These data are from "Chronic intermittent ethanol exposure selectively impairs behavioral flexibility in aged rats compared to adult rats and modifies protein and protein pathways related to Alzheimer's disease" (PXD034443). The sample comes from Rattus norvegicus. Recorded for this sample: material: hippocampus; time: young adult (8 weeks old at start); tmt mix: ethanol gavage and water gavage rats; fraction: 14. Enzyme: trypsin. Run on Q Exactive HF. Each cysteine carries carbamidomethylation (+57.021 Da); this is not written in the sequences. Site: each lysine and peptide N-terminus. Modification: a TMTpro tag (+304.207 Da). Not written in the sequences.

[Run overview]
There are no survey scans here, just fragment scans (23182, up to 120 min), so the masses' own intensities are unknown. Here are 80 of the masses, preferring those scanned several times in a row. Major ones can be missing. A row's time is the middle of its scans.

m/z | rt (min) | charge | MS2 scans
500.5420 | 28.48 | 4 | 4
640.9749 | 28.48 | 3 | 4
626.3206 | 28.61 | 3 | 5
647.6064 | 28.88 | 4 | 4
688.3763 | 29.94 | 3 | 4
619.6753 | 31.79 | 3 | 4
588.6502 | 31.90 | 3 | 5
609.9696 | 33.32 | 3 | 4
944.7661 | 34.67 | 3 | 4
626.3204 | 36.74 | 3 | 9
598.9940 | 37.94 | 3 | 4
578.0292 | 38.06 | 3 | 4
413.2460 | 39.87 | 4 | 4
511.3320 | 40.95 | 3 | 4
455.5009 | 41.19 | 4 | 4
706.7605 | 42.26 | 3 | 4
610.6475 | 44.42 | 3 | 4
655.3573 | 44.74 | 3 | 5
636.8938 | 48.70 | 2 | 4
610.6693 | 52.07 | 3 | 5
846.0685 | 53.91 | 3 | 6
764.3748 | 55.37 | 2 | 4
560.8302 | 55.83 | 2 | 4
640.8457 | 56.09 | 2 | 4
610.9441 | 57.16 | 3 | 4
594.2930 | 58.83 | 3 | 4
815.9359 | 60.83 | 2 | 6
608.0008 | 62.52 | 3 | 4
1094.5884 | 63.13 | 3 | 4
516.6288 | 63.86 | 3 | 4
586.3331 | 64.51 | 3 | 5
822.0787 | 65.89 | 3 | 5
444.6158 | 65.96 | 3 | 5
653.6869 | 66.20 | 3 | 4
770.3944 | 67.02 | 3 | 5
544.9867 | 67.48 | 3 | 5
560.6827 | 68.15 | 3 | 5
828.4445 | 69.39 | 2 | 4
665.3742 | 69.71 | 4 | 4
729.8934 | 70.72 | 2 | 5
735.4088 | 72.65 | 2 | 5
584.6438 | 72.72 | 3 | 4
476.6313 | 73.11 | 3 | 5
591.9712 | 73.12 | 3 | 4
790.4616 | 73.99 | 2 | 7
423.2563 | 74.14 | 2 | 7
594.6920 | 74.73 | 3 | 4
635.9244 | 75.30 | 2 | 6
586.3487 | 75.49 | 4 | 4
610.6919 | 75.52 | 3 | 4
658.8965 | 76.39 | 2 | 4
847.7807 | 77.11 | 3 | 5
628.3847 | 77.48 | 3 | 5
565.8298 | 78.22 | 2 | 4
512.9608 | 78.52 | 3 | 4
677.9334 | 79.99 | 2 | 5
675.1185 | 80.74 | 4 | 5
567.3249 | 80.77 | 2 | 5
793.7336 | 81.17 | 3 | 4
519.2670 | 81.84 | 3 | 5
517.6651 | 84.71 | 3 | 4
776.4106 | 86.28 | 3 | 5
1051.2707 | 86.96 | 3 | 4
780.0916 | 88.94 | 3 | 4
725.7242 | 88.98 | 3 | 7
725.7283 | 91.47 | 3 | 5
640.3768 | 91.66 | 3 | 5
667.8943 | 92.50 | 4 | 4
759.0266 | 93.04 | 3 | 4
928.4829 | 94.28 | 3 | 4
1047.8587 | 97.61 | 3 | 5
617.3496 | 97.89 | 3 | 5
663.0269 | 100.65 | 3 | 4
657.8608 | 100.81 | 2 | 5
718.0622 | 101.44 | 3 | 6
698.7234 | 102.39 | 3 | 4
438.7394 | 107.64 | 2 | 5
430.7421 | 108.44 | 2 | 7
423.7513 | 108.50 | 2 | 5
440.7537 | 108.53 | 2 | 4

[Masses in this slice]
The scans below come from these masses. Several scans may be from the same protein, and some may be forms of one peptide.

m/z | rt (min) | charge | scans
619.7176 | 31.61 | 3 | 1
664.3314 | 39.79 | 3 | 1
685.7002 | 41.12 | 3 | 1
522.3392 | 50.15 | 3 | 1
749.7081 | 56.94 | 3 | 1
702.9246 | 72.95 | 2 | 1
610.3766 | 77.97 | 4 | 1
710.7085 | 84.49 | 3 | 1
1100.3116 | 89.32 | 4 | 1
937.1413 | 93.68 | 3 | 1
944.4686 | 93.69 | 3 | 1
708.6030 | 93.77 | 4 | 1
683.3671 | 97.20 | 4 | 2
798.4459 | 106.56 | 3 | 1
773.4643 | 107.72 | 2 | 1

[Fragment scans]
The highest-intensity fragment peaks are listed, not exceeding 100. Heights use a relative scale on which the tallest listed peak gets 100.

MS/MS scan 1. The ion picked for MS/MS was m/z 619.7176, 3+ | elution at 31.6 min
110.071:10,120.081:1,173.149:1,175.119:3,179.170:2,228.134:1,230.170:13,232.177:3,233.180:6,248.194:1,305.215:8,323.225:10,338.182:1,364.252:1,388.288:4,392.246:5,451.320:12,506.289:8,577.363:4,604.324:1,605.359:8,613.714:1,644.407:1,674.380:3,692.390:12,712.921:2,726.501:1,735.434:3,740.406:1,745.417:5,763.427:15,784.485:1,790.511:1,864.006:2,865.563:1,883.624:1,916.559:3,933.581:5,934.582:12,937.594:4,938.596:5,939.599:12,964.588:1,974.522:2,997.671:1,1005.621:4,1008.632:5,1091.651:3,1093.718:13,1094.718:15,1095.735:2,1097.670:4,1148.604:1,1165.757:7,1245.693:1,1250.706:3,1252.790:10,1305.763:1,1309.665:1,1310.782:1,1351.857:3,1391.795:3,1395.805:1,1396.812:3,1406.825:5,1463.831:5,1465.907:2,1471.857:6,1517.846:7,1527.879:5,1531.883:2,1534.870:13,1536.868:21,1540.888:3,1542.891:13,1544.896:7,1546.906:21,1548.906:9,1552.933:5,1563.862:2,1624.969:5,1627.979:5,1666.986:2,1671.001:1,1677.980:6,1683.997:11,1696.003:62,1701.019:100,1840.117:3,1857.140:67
Labelled peaks:
451.32: y1+ +K
883.62: y2+ +K
997.67: y3+ +N
1094.72: y4+ +P
1165.76: y5+ +A
1252.79: y6+ +S
1351.86: y7+ +V
1465.91: y8+ +N
392.25: b1+ +S
506.29: b2+ +N
605.36: b3+ +V
692.39: b4+ +S
763.43: b5+ +A
974.52: b7+ +PN
1406.83: b8+ +K
674.38: b4-H2O+
745.42: b5-H2O+
364.25: a1+
577.36: a3+
735.43: a5+
613.71: parent-H2O+++
1857.14: parent+
305.22: cleaved tag
Leading candidate: SNVSAPNKK
Probability correct: 99%

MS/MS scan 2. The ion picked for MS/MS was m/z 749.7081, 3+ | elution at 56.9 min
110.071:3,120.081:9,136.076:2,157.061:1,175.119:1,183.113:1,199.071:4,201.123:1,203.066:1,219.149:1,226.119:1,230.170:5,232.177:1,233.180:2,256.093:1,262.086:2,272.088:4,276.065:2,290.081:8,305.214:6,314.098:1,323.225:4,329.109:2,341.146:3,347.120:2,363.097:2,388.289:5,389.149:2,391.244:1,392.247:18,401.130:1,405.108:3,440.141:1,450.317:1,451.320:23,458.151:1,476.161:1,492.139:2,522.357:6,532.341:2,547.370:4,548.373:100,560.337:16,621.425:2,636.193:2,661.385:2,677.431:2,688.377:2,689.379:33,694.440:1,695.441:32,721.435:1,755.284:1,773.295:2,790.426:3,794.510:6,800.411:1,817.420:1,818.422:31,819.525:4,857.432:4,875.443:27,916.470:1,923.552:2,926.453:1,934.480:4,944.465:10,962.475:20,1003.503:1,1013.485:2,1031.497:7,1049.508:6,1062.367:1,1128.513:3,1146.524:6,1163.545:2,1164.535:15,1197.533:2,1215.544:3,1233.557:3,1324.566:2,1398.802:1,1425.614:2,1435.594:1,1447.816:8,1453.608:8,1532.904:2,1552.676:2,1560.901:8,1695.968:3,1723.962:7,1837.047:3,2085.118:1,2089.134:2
Labelled peaks: none made
Leading candidate: no reliable match

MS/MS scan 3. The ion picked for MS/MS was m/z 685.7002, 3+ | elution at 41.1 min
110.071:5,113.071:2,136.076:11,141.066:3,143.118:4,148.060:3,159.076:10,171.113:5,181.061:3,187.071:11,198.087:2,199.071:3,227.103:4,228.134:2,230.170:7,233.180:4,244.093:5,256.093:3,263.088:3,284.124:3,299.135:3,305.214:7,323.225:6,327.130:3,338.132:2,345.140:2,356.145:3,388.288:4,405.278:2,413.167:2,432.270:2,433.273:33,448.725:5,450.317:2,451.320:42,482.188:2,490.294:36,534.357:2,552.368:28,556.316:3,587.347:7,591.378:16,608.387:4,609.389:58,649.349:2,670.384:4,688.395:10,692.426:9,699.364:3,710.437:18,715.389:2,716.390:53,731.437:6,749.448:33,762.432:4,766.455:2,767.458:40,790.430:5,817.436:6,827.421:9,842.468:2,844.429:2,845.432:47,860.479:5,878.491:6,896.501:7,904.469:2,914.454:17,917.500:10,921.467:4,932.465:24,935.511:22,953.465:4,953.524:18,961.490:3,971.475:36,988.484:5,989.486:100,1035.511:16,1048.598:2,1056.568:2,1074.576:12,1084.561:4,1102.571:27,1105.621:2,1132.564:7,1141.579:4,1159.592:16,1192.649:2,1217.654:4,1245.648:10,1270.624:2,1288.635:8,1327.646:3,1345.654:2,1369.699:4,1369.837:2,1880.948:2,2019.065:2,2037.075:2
Labelled peaks:
451.32: y1+ +K
552.37: y2+ +T
609.39: y3+ +G
710.44: y4+ +T
767.46: y5+ +G
896.50: y6+ +E
953.52: y7+ +G
433.27: b1+ +Q
490.29: b2+ +G
587.35: b3+ +P
716.39: b4+ +E
845.43: b5+ +E
932.47: b6+ +S
989.49: b7+ +G
1102.57: b8+ +L
1159.59: b9+ +G
1288.64: b10+ +E
1345.65: b11+ +G
534.36: y2-H2O+
591.38: y3-H2O+
692.43: y4-H2O+
749.45: y5-H2O+
878.49: y6-H2O+
935.51: y7-H2O+
1048.60: y8-H2O+
1105.62: y9-H2O+
1192.65: y10-H2O+
699.36: b4-NH3+
827.42: b5-H2O+
914.45: b6-H2O+
971.48: b7-H2O+
1084.56: b8-H2O+
1141.58: b9-H2O+
1270.62: b10-H2O+
1327.65: b11-H2O+
405.28: a1+
688.40: a4+
817.44: a5+
904.47: a6+
961.49: a7+
1074.58: a8+
141.07: GT-H2O internal
143.12: GL-CO internal
159.08: GT internal
171.11: GL internal
187.07: GE internal
227.10: PE internal
228.13: GLG internal
244.09: GEG internal
284.12: GPE internal
338.13: PEE-H2O internal
345.14: GEGT internal
356.15: PEE internal
413.17: GPEE internal
305.21: cleaved tag
Leading candidate: QGPEESGLGEGTGTK
Probability correct: 99%

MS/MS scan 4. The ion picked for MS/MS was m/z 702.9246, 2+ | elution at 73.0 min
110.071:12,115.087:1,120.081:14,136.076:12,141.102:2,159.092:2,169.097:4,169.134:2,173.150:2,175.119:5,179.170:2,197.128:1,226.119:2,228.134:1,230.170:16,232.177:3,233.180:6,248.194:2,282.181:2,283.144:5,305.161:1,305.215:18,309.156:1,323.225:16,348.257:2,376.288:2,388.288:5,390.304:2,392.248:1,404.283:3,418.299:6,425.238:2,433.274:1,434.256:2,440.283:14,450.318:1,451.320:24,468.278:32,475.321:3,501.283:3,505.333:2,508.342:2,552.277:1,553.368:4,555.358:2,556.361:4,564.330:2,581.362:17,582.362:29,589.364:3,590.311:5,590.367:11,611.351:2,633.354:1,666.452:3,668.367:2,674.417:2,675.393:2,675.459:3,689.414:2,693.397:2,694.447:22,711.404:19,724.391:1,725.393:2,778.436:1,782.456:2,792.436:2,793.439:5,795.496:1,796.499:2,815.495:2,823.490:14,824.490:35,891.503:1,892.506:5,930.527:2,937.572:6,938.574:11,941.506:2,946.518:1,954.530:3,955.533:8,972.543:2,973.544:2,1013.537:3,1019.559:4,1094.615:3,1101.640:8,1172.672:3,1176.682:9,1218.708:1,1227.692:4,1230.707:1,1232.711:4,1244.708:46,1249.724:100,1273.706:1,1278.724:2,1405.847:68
Labelled peaks: none made
Leading candidate: no reliable match

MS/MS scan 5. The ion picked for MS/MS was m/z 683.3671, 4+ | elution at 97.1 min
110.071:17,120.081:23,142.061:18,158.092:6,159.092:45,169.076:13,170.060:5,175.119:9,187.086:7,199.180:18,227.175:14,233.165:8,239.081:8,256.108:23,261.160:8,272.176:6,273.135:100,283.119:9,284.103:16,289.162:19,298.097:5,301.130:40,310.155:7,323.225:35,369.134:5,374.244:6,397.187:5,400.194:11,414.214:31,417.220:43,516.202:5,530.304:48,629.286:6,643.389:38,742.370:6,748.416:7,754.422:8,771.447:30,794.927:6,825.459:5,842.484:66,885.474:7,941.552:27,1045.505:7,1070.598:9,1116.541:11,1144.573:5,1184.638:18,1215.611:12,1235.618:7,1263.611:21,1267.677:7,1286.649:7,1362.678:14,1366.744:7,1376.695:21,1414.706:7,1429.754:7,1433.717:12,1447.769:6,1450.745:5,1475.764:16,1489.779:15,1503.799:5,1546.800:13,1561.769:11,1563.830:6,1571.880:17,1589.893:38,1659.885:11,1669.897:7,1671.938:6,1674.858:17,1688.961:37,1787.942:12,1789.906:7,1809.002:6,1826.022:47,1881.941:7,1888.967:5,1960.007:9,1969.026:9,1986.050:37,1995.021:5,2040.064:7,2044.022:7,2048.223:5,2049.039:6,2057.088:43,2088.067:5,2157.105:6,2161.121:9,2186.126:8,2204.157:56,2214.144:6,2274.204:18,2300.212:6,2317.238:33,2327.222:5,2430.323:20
Labelled peaks:
175.12: y1+ +R
289.16: y3+ +GG
417.22: y4+ +Q
530.30: y5+ +I
643.39: y6+ +L
771.45: y7+ +Q
842.48: y8+ +A
941.55: y9+ +V
1070.60: y10+ +E
1184.64: y11+ +N
1789.91: b12+
1888.97: b13+ +V
1960.01: b14+ +A
2088.07: b15+ +Q
158.09: y1-NH3+
400.19: y4-NH3+
754.42: y7-NH3+
825.46: y8-NH3+
1267.68: y12-H2O+
1366.74: y13-H2O+
1503.80: y14-H2O+
1881.94: y17-H2O+
1995.02: y18-H2O+
369.13: ACH internal
374.24: LLF internal
516.20: FACH internal
110.07: immonium H
120.08: immonium F
159.09: immonium W
Leading candidate: NWLLFACHVTNEVAQLIQGGR
Probability correct: 99%

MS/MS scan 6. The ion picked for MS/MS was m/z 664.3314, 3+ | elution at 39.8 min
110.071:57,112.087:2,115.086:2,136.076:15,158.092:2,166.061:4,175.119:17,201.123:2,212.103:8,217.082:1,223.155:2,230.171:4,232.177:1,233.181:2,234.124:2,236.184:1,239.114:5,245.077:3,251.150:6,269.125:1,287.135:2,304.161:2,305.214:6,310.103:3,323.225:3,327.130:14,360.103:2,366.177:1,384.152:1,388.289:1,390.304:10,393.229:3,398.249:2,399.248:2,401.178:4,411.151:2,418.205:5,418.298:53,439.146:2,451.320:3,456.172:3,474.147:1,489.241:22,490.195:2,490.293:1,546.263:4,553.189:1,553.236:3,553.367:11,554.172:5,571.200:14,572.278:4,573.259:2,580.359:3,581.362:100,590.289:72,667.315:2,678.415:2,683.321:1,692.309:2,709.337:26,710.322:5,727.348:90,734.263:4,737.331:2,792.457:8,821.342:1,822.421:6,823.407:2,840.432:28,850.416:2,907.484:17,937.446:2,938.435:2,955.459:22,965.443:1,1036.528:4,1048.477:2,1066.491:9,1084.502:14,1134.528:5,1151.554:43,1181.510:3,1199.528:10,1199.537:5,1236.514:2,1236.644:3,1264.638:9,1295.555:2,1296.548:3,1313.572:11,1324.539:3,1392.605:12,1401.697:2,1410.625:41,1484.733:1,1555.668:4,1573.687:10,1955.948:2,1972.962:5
Labelled peaks:
175.12: y1+ +R
304.16: y2+ +E
418.21: y3+ +N
489.24: y4+ +A
590.29: y5+ +T
727.35: y6+ +H
840.43: y7+ +I
955.46: y8+ +D
1084.50: y9+ +E
1199.53: y10+ +D
1313.57: y11+ +N
1410.63: y12+ +P
1573.69: y13+ +Y
418.30: b1+ +L
581.36: b2+ +Y
678.42: b3+ +P
792.46: b4+ +N
907.48: b5+ +D
1036.53: b6+ +E
1151.55: b7+ +D
1264.64: b8+ +I
1401.70: b9+ +H
158.09: y1-NH3+
287.14: y2-NH3+
401.18: y3-NH3+
572.28: y5-H2O+
573.26: y5-NH3+
709.34: y6-H2O+
710.32: y6-NH3+
822.42: y7-H2O+
823.41: y7-NH3+
937.45: y8-H2O+
938.44: y8-NH3+
1066.49: y9-H2O+
1181.51: y10-H2O+
1295.56: y11-H2O+
1296.55: y11-NH3+
1392.61: y12-H2O+
1555.67: y13-H2O+
1134.53: b7-NH3+
1484.73: b10-H2O+
390.30: a1+
553.37: a2+
1236.64: a8+
212.10: PN internal
217.08: DE-CO internal
223.16: IH-CO internal
239.11: HT internal
245.08: DE internal
251.15: IH internal
327.13: PND internal
360.10: DED internal
366.18: DIH internal
456.17: PNDE internal
474.15: NDED internal
490.20: YPND internal
571.20: PNDED internal
110.07: immonium H
112.09: immonium R-NH3
136.08: immonium Y
305.21: cleaved tag
Leading candidate: LYPNDEDIHTANER
Probability correct: 99%

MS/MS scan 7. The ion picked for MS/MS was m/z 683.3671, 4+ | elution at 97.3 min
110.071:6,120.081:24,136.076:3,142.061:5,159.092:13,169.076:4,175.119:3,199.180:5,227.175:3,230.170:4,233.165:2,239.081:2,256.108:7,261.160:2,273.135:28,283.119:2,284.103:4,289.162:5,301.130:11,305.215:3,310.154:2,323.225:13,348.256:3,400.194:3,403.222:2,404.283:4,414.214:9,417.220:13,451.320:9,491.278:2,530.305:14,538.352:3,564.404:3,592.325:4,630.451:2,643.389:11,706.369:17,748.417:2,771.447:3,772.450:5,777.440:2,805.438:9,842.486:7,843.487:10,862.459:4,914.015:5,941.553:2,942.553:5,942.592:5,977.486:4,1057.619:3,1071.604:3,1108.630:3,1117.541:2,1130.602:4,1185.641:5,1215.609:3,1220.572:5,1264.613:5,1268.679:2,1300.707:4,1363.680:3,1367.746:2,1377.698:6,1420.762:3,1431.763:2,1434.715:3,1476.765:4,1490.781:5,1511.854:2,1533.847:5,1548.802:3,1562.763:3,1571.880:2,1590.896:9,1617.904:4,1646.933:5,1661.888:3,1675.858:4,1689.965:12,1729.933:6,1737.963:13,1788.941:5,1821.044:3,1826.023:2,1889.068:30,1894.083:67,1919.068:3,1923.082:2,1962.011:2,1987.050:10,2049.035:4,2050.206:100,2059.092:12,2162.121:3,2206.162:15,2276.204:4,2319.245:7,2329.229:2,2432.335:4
The same precursor as scan 5 and at about the same time. Recurring here: scan 5's y1+, y3+, y4+, y5+, y6+, y7+, y8+ and y9+.
Labelled peaks:
175.12: y1+ +R
289.16: y3+ +GG
417.22: y4+ +Q
530.31: y5+ +I
643.39: y6+ +L
771.45: y7+ +Q
842.49: y8+ +A
941.55: y9+ +V
400.19: y4-NH3+
110.07: immonium H
120.08: immonium F
159.09: immonium W
305.22: cleaved tag
Leading candidate: NWLLFACHVTNEVAQLIQGGR
Probability correct: 90%

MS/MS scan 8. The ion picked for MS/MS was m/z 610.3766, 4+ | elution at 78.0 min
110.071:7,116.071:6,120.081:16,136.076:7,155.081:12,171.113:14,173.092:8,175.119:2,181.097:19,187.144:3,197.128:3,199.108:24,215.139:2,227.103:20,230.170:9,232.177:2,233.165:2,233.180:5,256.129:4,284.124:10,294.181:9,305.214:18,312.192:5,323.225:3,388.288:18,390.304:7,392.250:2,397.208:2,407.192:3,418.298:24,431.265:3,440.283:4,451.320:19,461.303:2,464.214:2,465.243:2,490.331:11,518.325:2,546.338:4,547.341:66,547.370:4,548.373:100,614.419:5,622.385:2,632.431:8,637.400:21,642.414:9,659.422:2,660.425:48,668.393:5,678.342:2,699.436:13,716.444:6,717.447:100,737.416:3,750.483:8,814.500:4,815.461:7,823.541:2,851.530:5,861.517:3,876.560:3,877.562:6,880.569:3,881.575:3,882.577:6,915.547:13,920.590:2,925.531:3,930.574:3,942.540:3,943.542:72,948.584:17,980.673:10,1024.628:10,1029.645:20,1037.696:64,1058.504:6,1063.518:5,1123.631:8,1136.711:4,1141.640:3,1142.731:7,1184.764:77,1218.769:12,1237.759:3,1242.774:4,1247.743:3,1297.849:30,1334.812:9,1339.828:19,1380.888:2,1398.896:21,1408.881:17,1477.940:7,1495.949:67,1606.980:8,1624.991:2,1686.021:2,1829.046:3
Labelled peaks:
451.32: y1+ +K
548.37: y2+ +P
980.67: y3+ +K
1037.70: y4+ +G
1184.76: y5+ +F
1297.85: y6+ +L
1398.90: y7+ +T
1495.95: y8+ +P
1624.99: y9+ +E
418.30: b1+ +I
547.34: b2+ +E
660.43: b3+ +I
717.45: b4+ +G
814.50: b5+ +P
943.54: b6+ +E
1141.64: b8+ +PT
1380.89: y7-H2O+
1477.94: y8-H2O+
1606.98: y9-H2O+
642.41: b3-H2O+
699.44: b4-H2O+
925.53: b6-H2O+
1123.63: b8-H2O+
390.30: a1+
632.43: a3+
915.55: a6+
155.08: GP internal
171.11: IG internal
181.10: PT-H2O internal
187.14: TL-CO internal
197.13: TL-H2O internal
199.11: PT internal
215.14: TL internal
227.10: PE internal
284.12: GPE internal
294.18: PTL-H2O internal
312.19: PTL internal
397.21: EIGP internal
490.33: GK internal
637.40: FGK internal
750.48: LFGK internal
948.58: PTLFGK internal
120.08: immonium F
305.21: cleaved tag
Leading candidate: IEIGPEPTLFGKPK
Probability correct: 99%

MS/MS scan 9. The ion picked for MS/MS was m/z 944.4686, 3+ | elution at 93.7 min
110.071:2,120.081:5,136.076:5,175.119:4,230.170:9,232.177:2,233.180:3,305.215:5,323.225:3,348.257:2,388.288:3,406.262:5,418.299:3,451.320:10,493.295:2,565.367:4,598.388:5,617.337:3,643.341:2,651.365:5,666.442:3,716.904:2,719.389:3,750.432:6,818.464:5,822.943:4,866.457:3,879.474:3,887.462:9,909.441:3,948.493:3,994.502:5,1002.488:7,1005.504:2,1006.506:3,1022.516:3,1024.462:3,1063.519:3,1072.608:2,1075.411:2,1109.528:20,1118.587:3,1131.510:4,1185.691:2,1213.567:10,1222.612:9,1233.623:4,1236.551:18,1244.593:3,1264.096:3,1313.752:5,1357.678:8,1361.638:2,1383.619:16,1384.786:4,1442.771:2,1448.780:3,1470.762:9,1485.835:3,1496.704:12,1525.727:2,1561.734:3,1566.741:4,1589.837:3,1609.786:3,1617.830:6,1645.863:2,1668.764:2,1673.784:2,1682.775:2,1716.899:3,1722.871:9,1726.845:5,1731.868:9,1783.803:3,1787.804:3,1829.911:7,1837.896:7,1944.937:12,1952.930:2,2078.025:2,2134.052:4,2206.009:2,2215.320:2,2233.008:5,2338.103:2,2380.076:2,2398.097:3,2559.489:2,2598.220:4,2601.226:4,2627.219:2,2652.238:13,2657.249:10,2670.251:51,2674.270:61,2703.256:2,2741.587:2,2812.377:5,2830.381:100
Labelled peaks:
451.32: y1+ +K
598.39: y2+ +F
887.46: y4+ +CE
1002.49: y5+ +D
1236.55: y7+ +PD[+21.9819]
1383.62: y8+ +F
1496.70: y9+ +I
1609.79: y10+ +I
1722.87: y11+ +L
1837.90: y12+ +D
1952.93: y13+ +D
1213.57: y18++
406.26: b1+ +T
493.30: b2+ +S
651.37: b4+ +GT
750.43: b5+ +V
879.47: b6+ +E
994.50: b7+ +D
1109.53: b8+ +D
1222.61: b9+ +L
1448.78: b11+ +II
1829.91: b14+ +FPD[+21.9819]
1944.94: b15+ +D
120.08: immonium F
305.22: cleaved tag
Leading candidate: TSGTVEDDLIIFPDDCEFK, carrying a sodium ion in place of a proton (+21.982 Da) at an undetermined site
Probability correct: 90%

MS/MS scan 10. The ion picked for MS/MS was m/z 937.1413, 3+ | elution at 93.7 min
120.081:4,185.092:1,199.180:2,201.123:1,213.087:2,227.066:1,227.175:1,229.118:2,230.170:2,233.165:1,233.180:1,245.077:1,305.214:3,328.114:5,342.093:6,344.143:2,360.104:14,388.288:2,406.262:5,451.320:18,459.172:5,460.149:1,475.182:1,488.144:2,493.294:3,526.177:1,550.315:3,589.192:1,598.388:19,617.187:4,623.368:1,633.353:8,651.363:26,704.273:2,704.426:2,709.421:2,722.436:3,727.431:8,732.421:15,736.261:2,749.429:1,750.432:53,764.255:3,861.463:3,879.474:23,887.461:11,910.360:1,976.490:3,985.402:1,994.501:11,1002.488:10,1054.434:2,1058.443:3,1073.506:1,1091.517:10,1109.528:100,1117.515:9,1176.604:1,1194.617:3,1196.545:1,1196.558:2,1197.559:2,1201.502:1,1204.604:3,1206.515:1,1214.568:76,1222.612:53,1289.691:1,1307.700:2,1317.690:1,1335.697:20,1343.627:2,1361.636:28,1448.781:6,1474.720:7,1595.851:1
Relative to scan 9, this peptide measures about 21.98 Da lighter. The peaks in common include that scan's b7+, b8+, b9+, b11+, y1+, y2+, y4+ and y5+. Shifted by that mass: scan 9's y7+ to 1214.57, y8+ to 1361.64, y9+ to 1474.72.
Labelled peaks:
451.32: y1+ +K
598.39: y2+ +F
727.43: y3+ +E
887.46: y4+ +C
1002.49: y5+ +D
1117.52: y6+ +D
1214.57: y7+ +P
1361.64: y8+ +F
1474.72: y9+ +I
406.26: b1+ +T
493.29: b2+ +S
550.32: b3+ +G
651.36: b4+ +T
750.43: b5+ +V
879.47: b6+ +E
994.50: b7+ +D
1109.53: b8+ +D
1222.61: b9+ +L
1335.70: b10+ +I
1448.78: b11+ +I
1595.85: b12+ +F
709.42: y3-H2O+
1196.56: y7-H2O+
1343.63: y8-H2O+
633.35: b4-H2O+
732.42: b5-H2O+
861.46: b6-H2O+
976.49: b7-H2O+
1091.52: b8-H2O+
1204.60: b9-H2O+
1317.69: b10-H2O+
623.37: a4+
722.44: a5+
1194.62: a9+
1307.70: a10+
185.09: PD-CO internal
199.18: LI-CO internal
201.12: TV internal
213.09: PD internal
227.07: ED-H2O internal
227.18: LI internal
229.12: VE internal
245.08: ED internal
328.11: PDD internal
342.09: EDD-H2O internal
344.14: VED internal
360.10: EDD internal
459.17: VEDD internal
475.18: FPDD internal
488.14: PDDC internal
617.19: PDDCE internal
764.26: PDDCEF internal
120.08: immonium F
305.21: cleaved tag
1197.56: y7-H2O+ isotope
Leading candidate: TSGTVEDDLIIFPDDCEFK
Probability correct: 99%

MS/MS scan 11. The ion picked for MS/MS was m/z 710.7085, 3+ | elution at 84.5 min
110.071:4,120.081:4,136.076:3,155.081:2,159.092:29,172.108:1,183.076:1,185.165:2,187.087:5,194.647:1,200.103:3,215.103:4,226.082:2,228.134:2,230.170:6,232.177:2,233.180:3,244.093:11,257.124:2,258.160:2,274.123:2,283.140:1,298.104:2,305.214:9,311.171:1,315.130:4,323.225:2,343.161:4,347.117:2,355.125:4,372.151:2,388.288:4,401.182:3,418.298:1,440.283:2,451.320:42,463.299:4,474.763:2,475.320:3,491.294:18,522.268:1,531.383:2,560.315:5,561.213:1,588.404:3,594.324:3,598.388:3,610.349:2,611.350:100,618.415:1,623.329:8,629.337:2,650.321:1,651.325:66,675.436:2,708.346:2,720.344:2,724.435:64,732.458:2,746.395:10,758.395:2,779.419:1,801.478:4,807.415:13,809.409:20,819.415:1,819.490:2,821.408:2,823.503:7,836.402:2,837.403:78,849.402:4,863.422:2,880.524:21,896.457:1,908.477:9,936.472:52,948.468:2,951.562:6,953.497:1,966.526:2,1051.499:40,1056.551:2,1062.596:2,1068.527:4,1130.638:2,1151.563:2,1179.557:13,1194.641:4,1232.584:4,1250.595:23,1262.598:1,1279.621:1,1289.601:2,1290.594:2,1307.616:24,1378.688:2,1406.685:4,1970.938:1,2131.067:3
Labelled peaks:
451.32: y1+ +K
611.35: y2+ +C
724.44: y3+ +I
823.50: y4+ +V
880.52: y5+ +G
951.56: y6+ +A
1194.64: y8+ +DQ
491.29: b1+ +W
651.33: b2+ +C
837.40: b3+ +W
936.47: b4+ +V
1051.50: b5+ +D
1179.56: b6+ +Q
1250.60: b7+ +A
1307.62: b8+ +G
1406.69: b9+ +V
594.32: y2-NH3+
1062.60: y7-NH3+
1232.58: b7-H2O+
1289.60: b8-H2O+
1290.59: b8-NH3+
463.30: a1+
623.33: a2+
809.41: a3+
908.48: a4+
1151.56: a6+
1279.62: a8+
1378.69: a9+
172.11: QA-CO internal
200.10: QA internal
215.10: VD internal
228.13: AGV internal
244.09: DQ internal
257.12: QAG internal
274.12: IC internal
315.13: DQA internal
343.16: VDQ internal
347.12: CW internal
372.15: DQAG internal
401.18: WVD internal
561.21: CWVD internal
159.09: immonium W
305.21: cleaved tag
Leading candidate: WCWVDQAGVICK
Probability correct: 99%

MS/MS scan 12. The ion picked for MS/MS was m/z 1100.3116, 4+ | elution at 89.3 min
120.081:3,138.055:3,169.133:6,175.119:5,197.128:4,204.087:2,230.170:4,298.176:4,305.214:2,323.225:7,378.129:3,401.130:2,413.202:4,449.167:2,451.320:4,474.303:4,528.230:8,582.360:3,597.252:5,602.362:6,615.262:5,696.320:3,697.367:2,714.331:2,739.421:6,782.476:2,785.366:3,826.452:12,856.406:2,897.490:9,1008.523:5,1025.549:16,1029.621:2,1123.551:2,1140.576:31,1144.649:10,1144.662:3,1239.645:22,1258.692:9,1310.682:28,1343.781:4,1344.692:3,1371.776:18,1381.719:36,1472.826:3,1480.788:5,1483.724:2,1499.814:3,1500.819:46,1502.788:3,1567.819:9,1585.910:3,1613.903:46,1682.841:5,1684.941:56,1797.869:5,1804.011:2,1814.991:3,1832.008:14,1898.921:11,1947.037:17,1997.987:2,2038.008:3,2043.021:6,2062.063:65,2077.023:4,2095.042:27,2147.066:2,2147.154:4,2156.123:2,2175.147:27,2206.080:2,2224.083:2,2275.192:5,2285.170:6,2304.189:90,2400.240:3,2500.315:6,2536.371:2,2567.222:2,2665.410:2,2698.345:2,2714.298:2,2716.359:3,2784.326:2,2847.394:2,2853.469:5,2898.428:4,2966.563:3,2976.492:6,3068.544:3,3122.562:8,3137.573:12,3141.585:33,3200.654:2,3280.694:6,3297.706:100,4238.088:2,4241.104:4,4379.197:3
Labelled peaks:
175.12: y1+ +R
474.30: y4+ +SLV
602.36: y5+ +Q
739.42: y6+ +H
826.45: y7+ +S
897.49: y8+ +A
1025.55: y9+ +Q
1140.58: y10+ +D
1239.65: y11+ +V
1310.68: y12+ +A
1381.72: y13+ +A
1480.79: y14+ +V
1567.82: y15+ +S
1682.84: y16+ +D
1797.87: y17+ +D
1898.92: y18+ +T
1997.99: y19+ +V
2095.04: y20+ +P
2224.08: y21+ +E
2567.22: y24+ +DDL
856.41: y24+++
2714.30: y25+ +F
2898.43: y27+ +LA
1029.62: b3+ +YKE
1144.65: b4+ +D
1258.69: b5+ +N
1371.78: b6+ +I
1500.82: b7+ +E
1613.90: b8+ +L
1684.94: b9+ +A
1832.01: b10+ +F
1947.04: b11+ +D
2062.06: b12+ +D
2175.15: b13+ +L
2304.19: b14+ +E
2500.32: b16+ +PV
1008.52: y9-NH3+
1123.55: y10-NH3+
2077.02: y20-H2O+
2206.08: y21-H2O+
1814.99: b10-NH3+
3141.59: b23-H2O+
1343.78: a6+
1472.83: a7+
1585.91: a8+
1804.01: a10+
2147.15: a13+
169.13: PV-CO internal
197.13: PV internal
298.18: PVT internal
378.13: FDD internal
413.20: PVTD internal
449.17: AFDD internal
528.23: PVTDD internal
615.26: PVTDDS internal
120.08: immonium F
305.21: cleaved tag
Leading candidate: YKEDNIELAFDDLEPVTDDSVAAVDQASHQSLVR
Probability correct: 99%

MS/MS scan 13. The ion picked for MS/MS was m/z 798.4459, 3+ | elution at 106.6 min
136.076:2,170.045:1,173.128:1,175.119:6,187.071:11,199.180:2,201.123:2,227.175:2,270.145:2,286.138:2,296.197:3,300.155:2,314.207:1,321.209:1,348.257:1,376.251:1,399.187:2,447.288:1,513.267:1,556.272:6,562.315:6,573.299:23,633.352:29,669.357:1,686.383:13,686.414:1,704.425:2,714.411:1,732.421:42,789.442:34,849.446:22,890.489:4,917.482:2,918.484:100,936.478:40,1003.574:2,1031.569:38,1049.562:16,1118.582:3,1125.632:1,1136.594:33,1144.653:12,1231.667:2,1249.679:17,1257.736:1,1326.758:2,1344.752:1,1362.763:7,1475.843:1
Labelled peaks:
175.12: y1+ +R
573.30: y5+
686.38: y6+ +L
849.45: y7+ +Y
936.48: y8+ +S
1049.56: y9+ +L
1136.59: y10+ +S
1249.68: y11+ +L
1362.76: y12+ +L
1475.84: y13+ +I
376.25: b1+ +A
447.29: b2+ +A
562.32: b3+ +D
633.35: b4+ +A
732.42: b5+ +V
789.44: b6+ +G
918.48: b7+ +E
1031.57: b8+ +I
1144.65: b9+ +L
1257.74: b10+ +L
556.27: y5-NH3+
669.36: y6-NH3+
1118.58: y10-H2O+
1231.67: y11-H2O+
714.41: b5-H2O+
1326.76: b11-H2O+
348.26: a1+
704.43: a5+
890.49: a7+
1003.57: a8+
173.13: LS-CO internal
187.07: AD internal
199.18: IL-CO internal
201.12: LS internal
227.18: IL internal
270.15: PTA internal
286.14: DAV internal
296.20: LLS-H2O internal
300.16: GEI internal
314.21: LLS internal
399.19: PTAE internal
136.08: immonium Y
Leading candidate: AADAVGEILLSLSYLPTAER
Probability correct: 99%

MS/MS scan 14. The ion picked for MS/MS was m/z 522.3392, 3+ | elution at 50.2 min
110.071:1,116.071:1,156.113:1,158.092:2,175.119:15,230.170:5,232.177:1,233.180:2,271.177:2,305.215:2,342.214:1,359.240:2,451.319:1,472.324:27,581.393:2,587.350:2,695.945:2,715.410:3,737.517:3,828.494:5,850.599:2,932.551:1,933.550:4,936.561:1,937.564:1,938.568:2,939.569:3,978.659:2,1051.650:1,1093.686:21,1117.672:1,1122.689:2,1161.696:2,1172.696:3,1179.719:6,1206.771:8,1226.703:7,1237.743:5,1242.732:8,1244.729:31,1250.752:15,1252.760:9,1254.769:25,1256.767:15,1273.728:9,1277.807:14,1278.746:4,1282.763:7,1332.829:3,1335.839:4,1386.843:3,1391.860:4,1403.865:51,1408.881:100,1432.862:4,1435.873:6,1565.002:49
Labelled peaks:
175.12: y1+ +R
359.24: y3+ +AI
472.32: y4+ +L
587.35: y5+ +D
715.41: y6+ +Q
828.49: y7+ +I
737.52: b1+ +K
850.60: b2+ +I
978.66: b3+ +Q
1093.69: b4+ +D
1206.77: b5+ +L
1277.81: b6+ +A
695.95: b7++ +I
158.09: y1-NH3+
271.18: y2-NH3+
342.21: y3-NH3+
1565.00: parent+
305.22: cleaved tag
Leading candidate: KIQDLAIR
Probability correct: 99%

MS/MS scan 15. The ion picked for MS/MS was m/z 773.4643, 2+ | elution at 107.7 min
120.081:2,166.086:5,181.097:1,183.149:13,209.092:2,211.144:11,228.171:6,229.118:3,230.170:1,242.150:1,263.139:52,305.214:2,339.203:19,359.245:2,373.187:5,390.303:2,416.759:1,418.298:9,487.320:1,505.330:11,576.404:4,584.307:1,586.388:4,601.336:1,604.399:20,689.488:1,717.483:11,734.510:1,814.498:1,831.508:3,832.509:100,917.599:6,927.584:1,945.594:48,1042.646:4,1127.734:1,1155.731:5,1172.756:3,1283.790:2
Labelled peaks:
166.09: y1+ +F
263.14: y2+ +P
601.34: y5+ +PLQ
418.30: b1+ +L
505.33: b2+ +S
604.40: b3+ +V
717.48: b4+ +L
832.51: b5+ +D
945.59: b6+ +L
1042.65: b7+ +P
1155.73: b8+ +L
1283.79: b9+ +Q
373.19: y3-H2O+
584.31: y5-NH3+
487.32: b2-H2O+
586.39: b3-H2O+
814.50: b5-H2O+
927.58: b6-H2O+
390.30: a1+
576.40: a3+
689.49: a4+
917.60: a6+
1127.73: a8+
183.15: LP-CO internal
211.14: LP internal
229.12: LD internal
242.15: LQ internal
339.20: PLQ internal
120.08: immonium F
305.21: cleaved tag
Leading candidate: LSVLDLPLQPF
Probability correct: 99%

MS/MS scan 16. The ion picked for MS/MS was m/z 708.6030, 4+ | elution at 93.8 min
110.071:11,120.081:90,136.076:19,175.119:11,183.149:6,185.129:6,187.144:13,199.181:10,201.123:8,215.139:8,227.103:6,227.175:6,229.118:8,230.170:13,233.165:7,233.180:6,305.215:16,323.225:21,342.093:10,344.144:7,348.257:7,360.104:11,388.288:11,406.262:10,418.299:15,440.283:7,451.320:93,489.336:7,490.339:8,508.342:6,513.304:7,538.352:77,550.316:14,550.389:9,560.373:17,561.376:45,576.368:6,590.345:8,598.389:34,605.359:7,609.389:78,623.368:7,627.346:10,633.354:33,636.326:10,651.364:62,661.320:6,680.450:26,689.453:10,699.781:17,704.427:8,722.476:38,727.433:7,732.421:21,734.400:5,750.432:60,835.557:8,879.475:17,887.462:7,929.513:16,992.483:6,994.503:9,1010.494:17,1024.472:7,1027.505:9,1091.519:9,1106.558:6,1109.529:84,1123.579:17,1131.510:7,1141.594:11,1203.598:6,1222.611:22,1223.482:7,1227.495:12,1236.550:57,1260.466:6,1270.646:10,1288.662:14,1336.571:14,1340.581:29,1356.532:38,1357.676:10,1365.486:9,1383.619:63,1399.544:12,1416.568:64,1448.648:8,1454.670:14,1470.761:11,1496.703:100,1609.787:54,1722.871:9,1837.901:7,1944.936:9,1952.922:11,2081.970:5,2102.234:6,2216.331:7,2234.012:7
The same neutral mass as scan 9, in a different charge state and at about the same time. A modification may sit on another residue here, which would move the fragments between the two sites. The peaks in common include scan 9's y4+, y7+, y8+, y9+, y10+, y11+, y12+ and y13+.
Labelled peaks:
451.32: y1+ +K
598.39: y2+ +F
727.43: y3+ +E
887.46: y4+ +C
1024.47: y5+ +D[+21.9819]
1236.55: y7+ +PD
1383.62: y8+ +F
1496.70: y9+ +I
1609.79: y10+ +I
1722.87: y11+ +L
1837.90: y12+ +D
1952.92: y13+ +D
2081.97: y14+ +E
406.26: b1+ +T
550.32: b3+ +SG
651.36: b4+ +T
750.43: b5+ +V
879.48: b6+ +E
994.50: b7+ +D
1109.53: b8+ +D
1222.61: b9+ +L
1944.94: b15+
2234.01: b17+ +CE
633.35: b4-H2O+
732.42: b5-H2O+
1091.52: b8-H2O+
623.37: a4+
199.18: LI-CO internal
201.12: TV internal
227.18: LI internal
229.12: VE internal
342.09: EDD-H2O internal
344.14: VED internal
360.10: EDD internal
120.08: immonium F
305.22: cleaved tag
Leading candidate: TSGTVEDDLIIFPDDCEFK with a sodium ion in place of a proton (+21.982 Da); the site is not settled
Probability correct: 90%

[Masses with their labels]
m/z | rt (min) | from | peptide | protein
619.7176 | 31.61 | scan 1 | SNVSAPNKK | Inpp5f
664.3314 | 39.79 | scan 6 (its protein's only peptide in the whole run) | LYPNDEDIHTANER | Asl (rests on one peptide)
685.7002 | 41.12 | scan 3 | QGPEESGLGEGTGTK | Myo18a
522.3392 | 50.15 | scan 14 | KIQDLAIR | Myo18a
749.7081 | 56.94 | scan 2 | unknown | -
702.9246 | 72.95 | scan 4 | unknown | -
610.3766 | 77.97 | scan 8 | IEIGPEPTLFGKPK | Inpp5f
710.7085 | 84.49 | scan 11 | WCWVDQAGVICK | Inpp5f
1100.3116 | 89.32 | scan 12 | YKEDNIELAFDDLEPVTDDSVAAVDQASHQSLVR | Myo18a
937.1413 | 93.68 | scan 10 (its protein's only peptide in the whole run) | TSGTVEDDLIIFPDDCEFK | Adrm1 (rests on one peptide)
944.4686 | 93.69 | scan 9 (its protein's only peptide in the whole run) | TSGTVEDDLIIFPDDCEFK with a sodium ion in place of a proton (+21.982 Da); the site is not settled | Adrm1 (rests on one peptide)
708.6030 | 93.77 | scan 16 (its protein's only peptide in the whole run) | TSGTVEDDLIIFPDDCEFK with a sodium ion in place of a proton (+21.982 Da); the site is not settled | Adrm1 (rests on one peptide)
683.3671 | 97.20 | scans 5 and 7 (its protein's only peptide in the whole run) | NWLLFACHVTNEVAQLIQGGR | Mpc1 (rests on one peptide)
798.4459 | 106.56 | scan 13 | AADAVGEILLSLSYLPTAER | Syt12
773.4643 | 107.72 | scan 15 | LSVLDLPLQPF | Syt12

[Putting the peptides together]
- Scans 1, 8 and 11: 3 peptides of Inositol polyphosphate-5-phosphatase F (Inpp5f, A0A8I5ZLP4). These scans cover residues 149-157, 447-458 and 684-697 of its 1140 residues.
- Scans 3, 12 and 14: 3 peptides of Unconventional myosin-XVIIIa (Myo18a, D3ZFD0). These scans cover residues 731-745, 835-868 and 1202-1209 of its 2044 residues.
- Scans 13 and 15: 2 peptides of Synaptotagmin-12 (Syt12, P97610). These scans cover residues 258-268 and 280-299 of its 421 residues.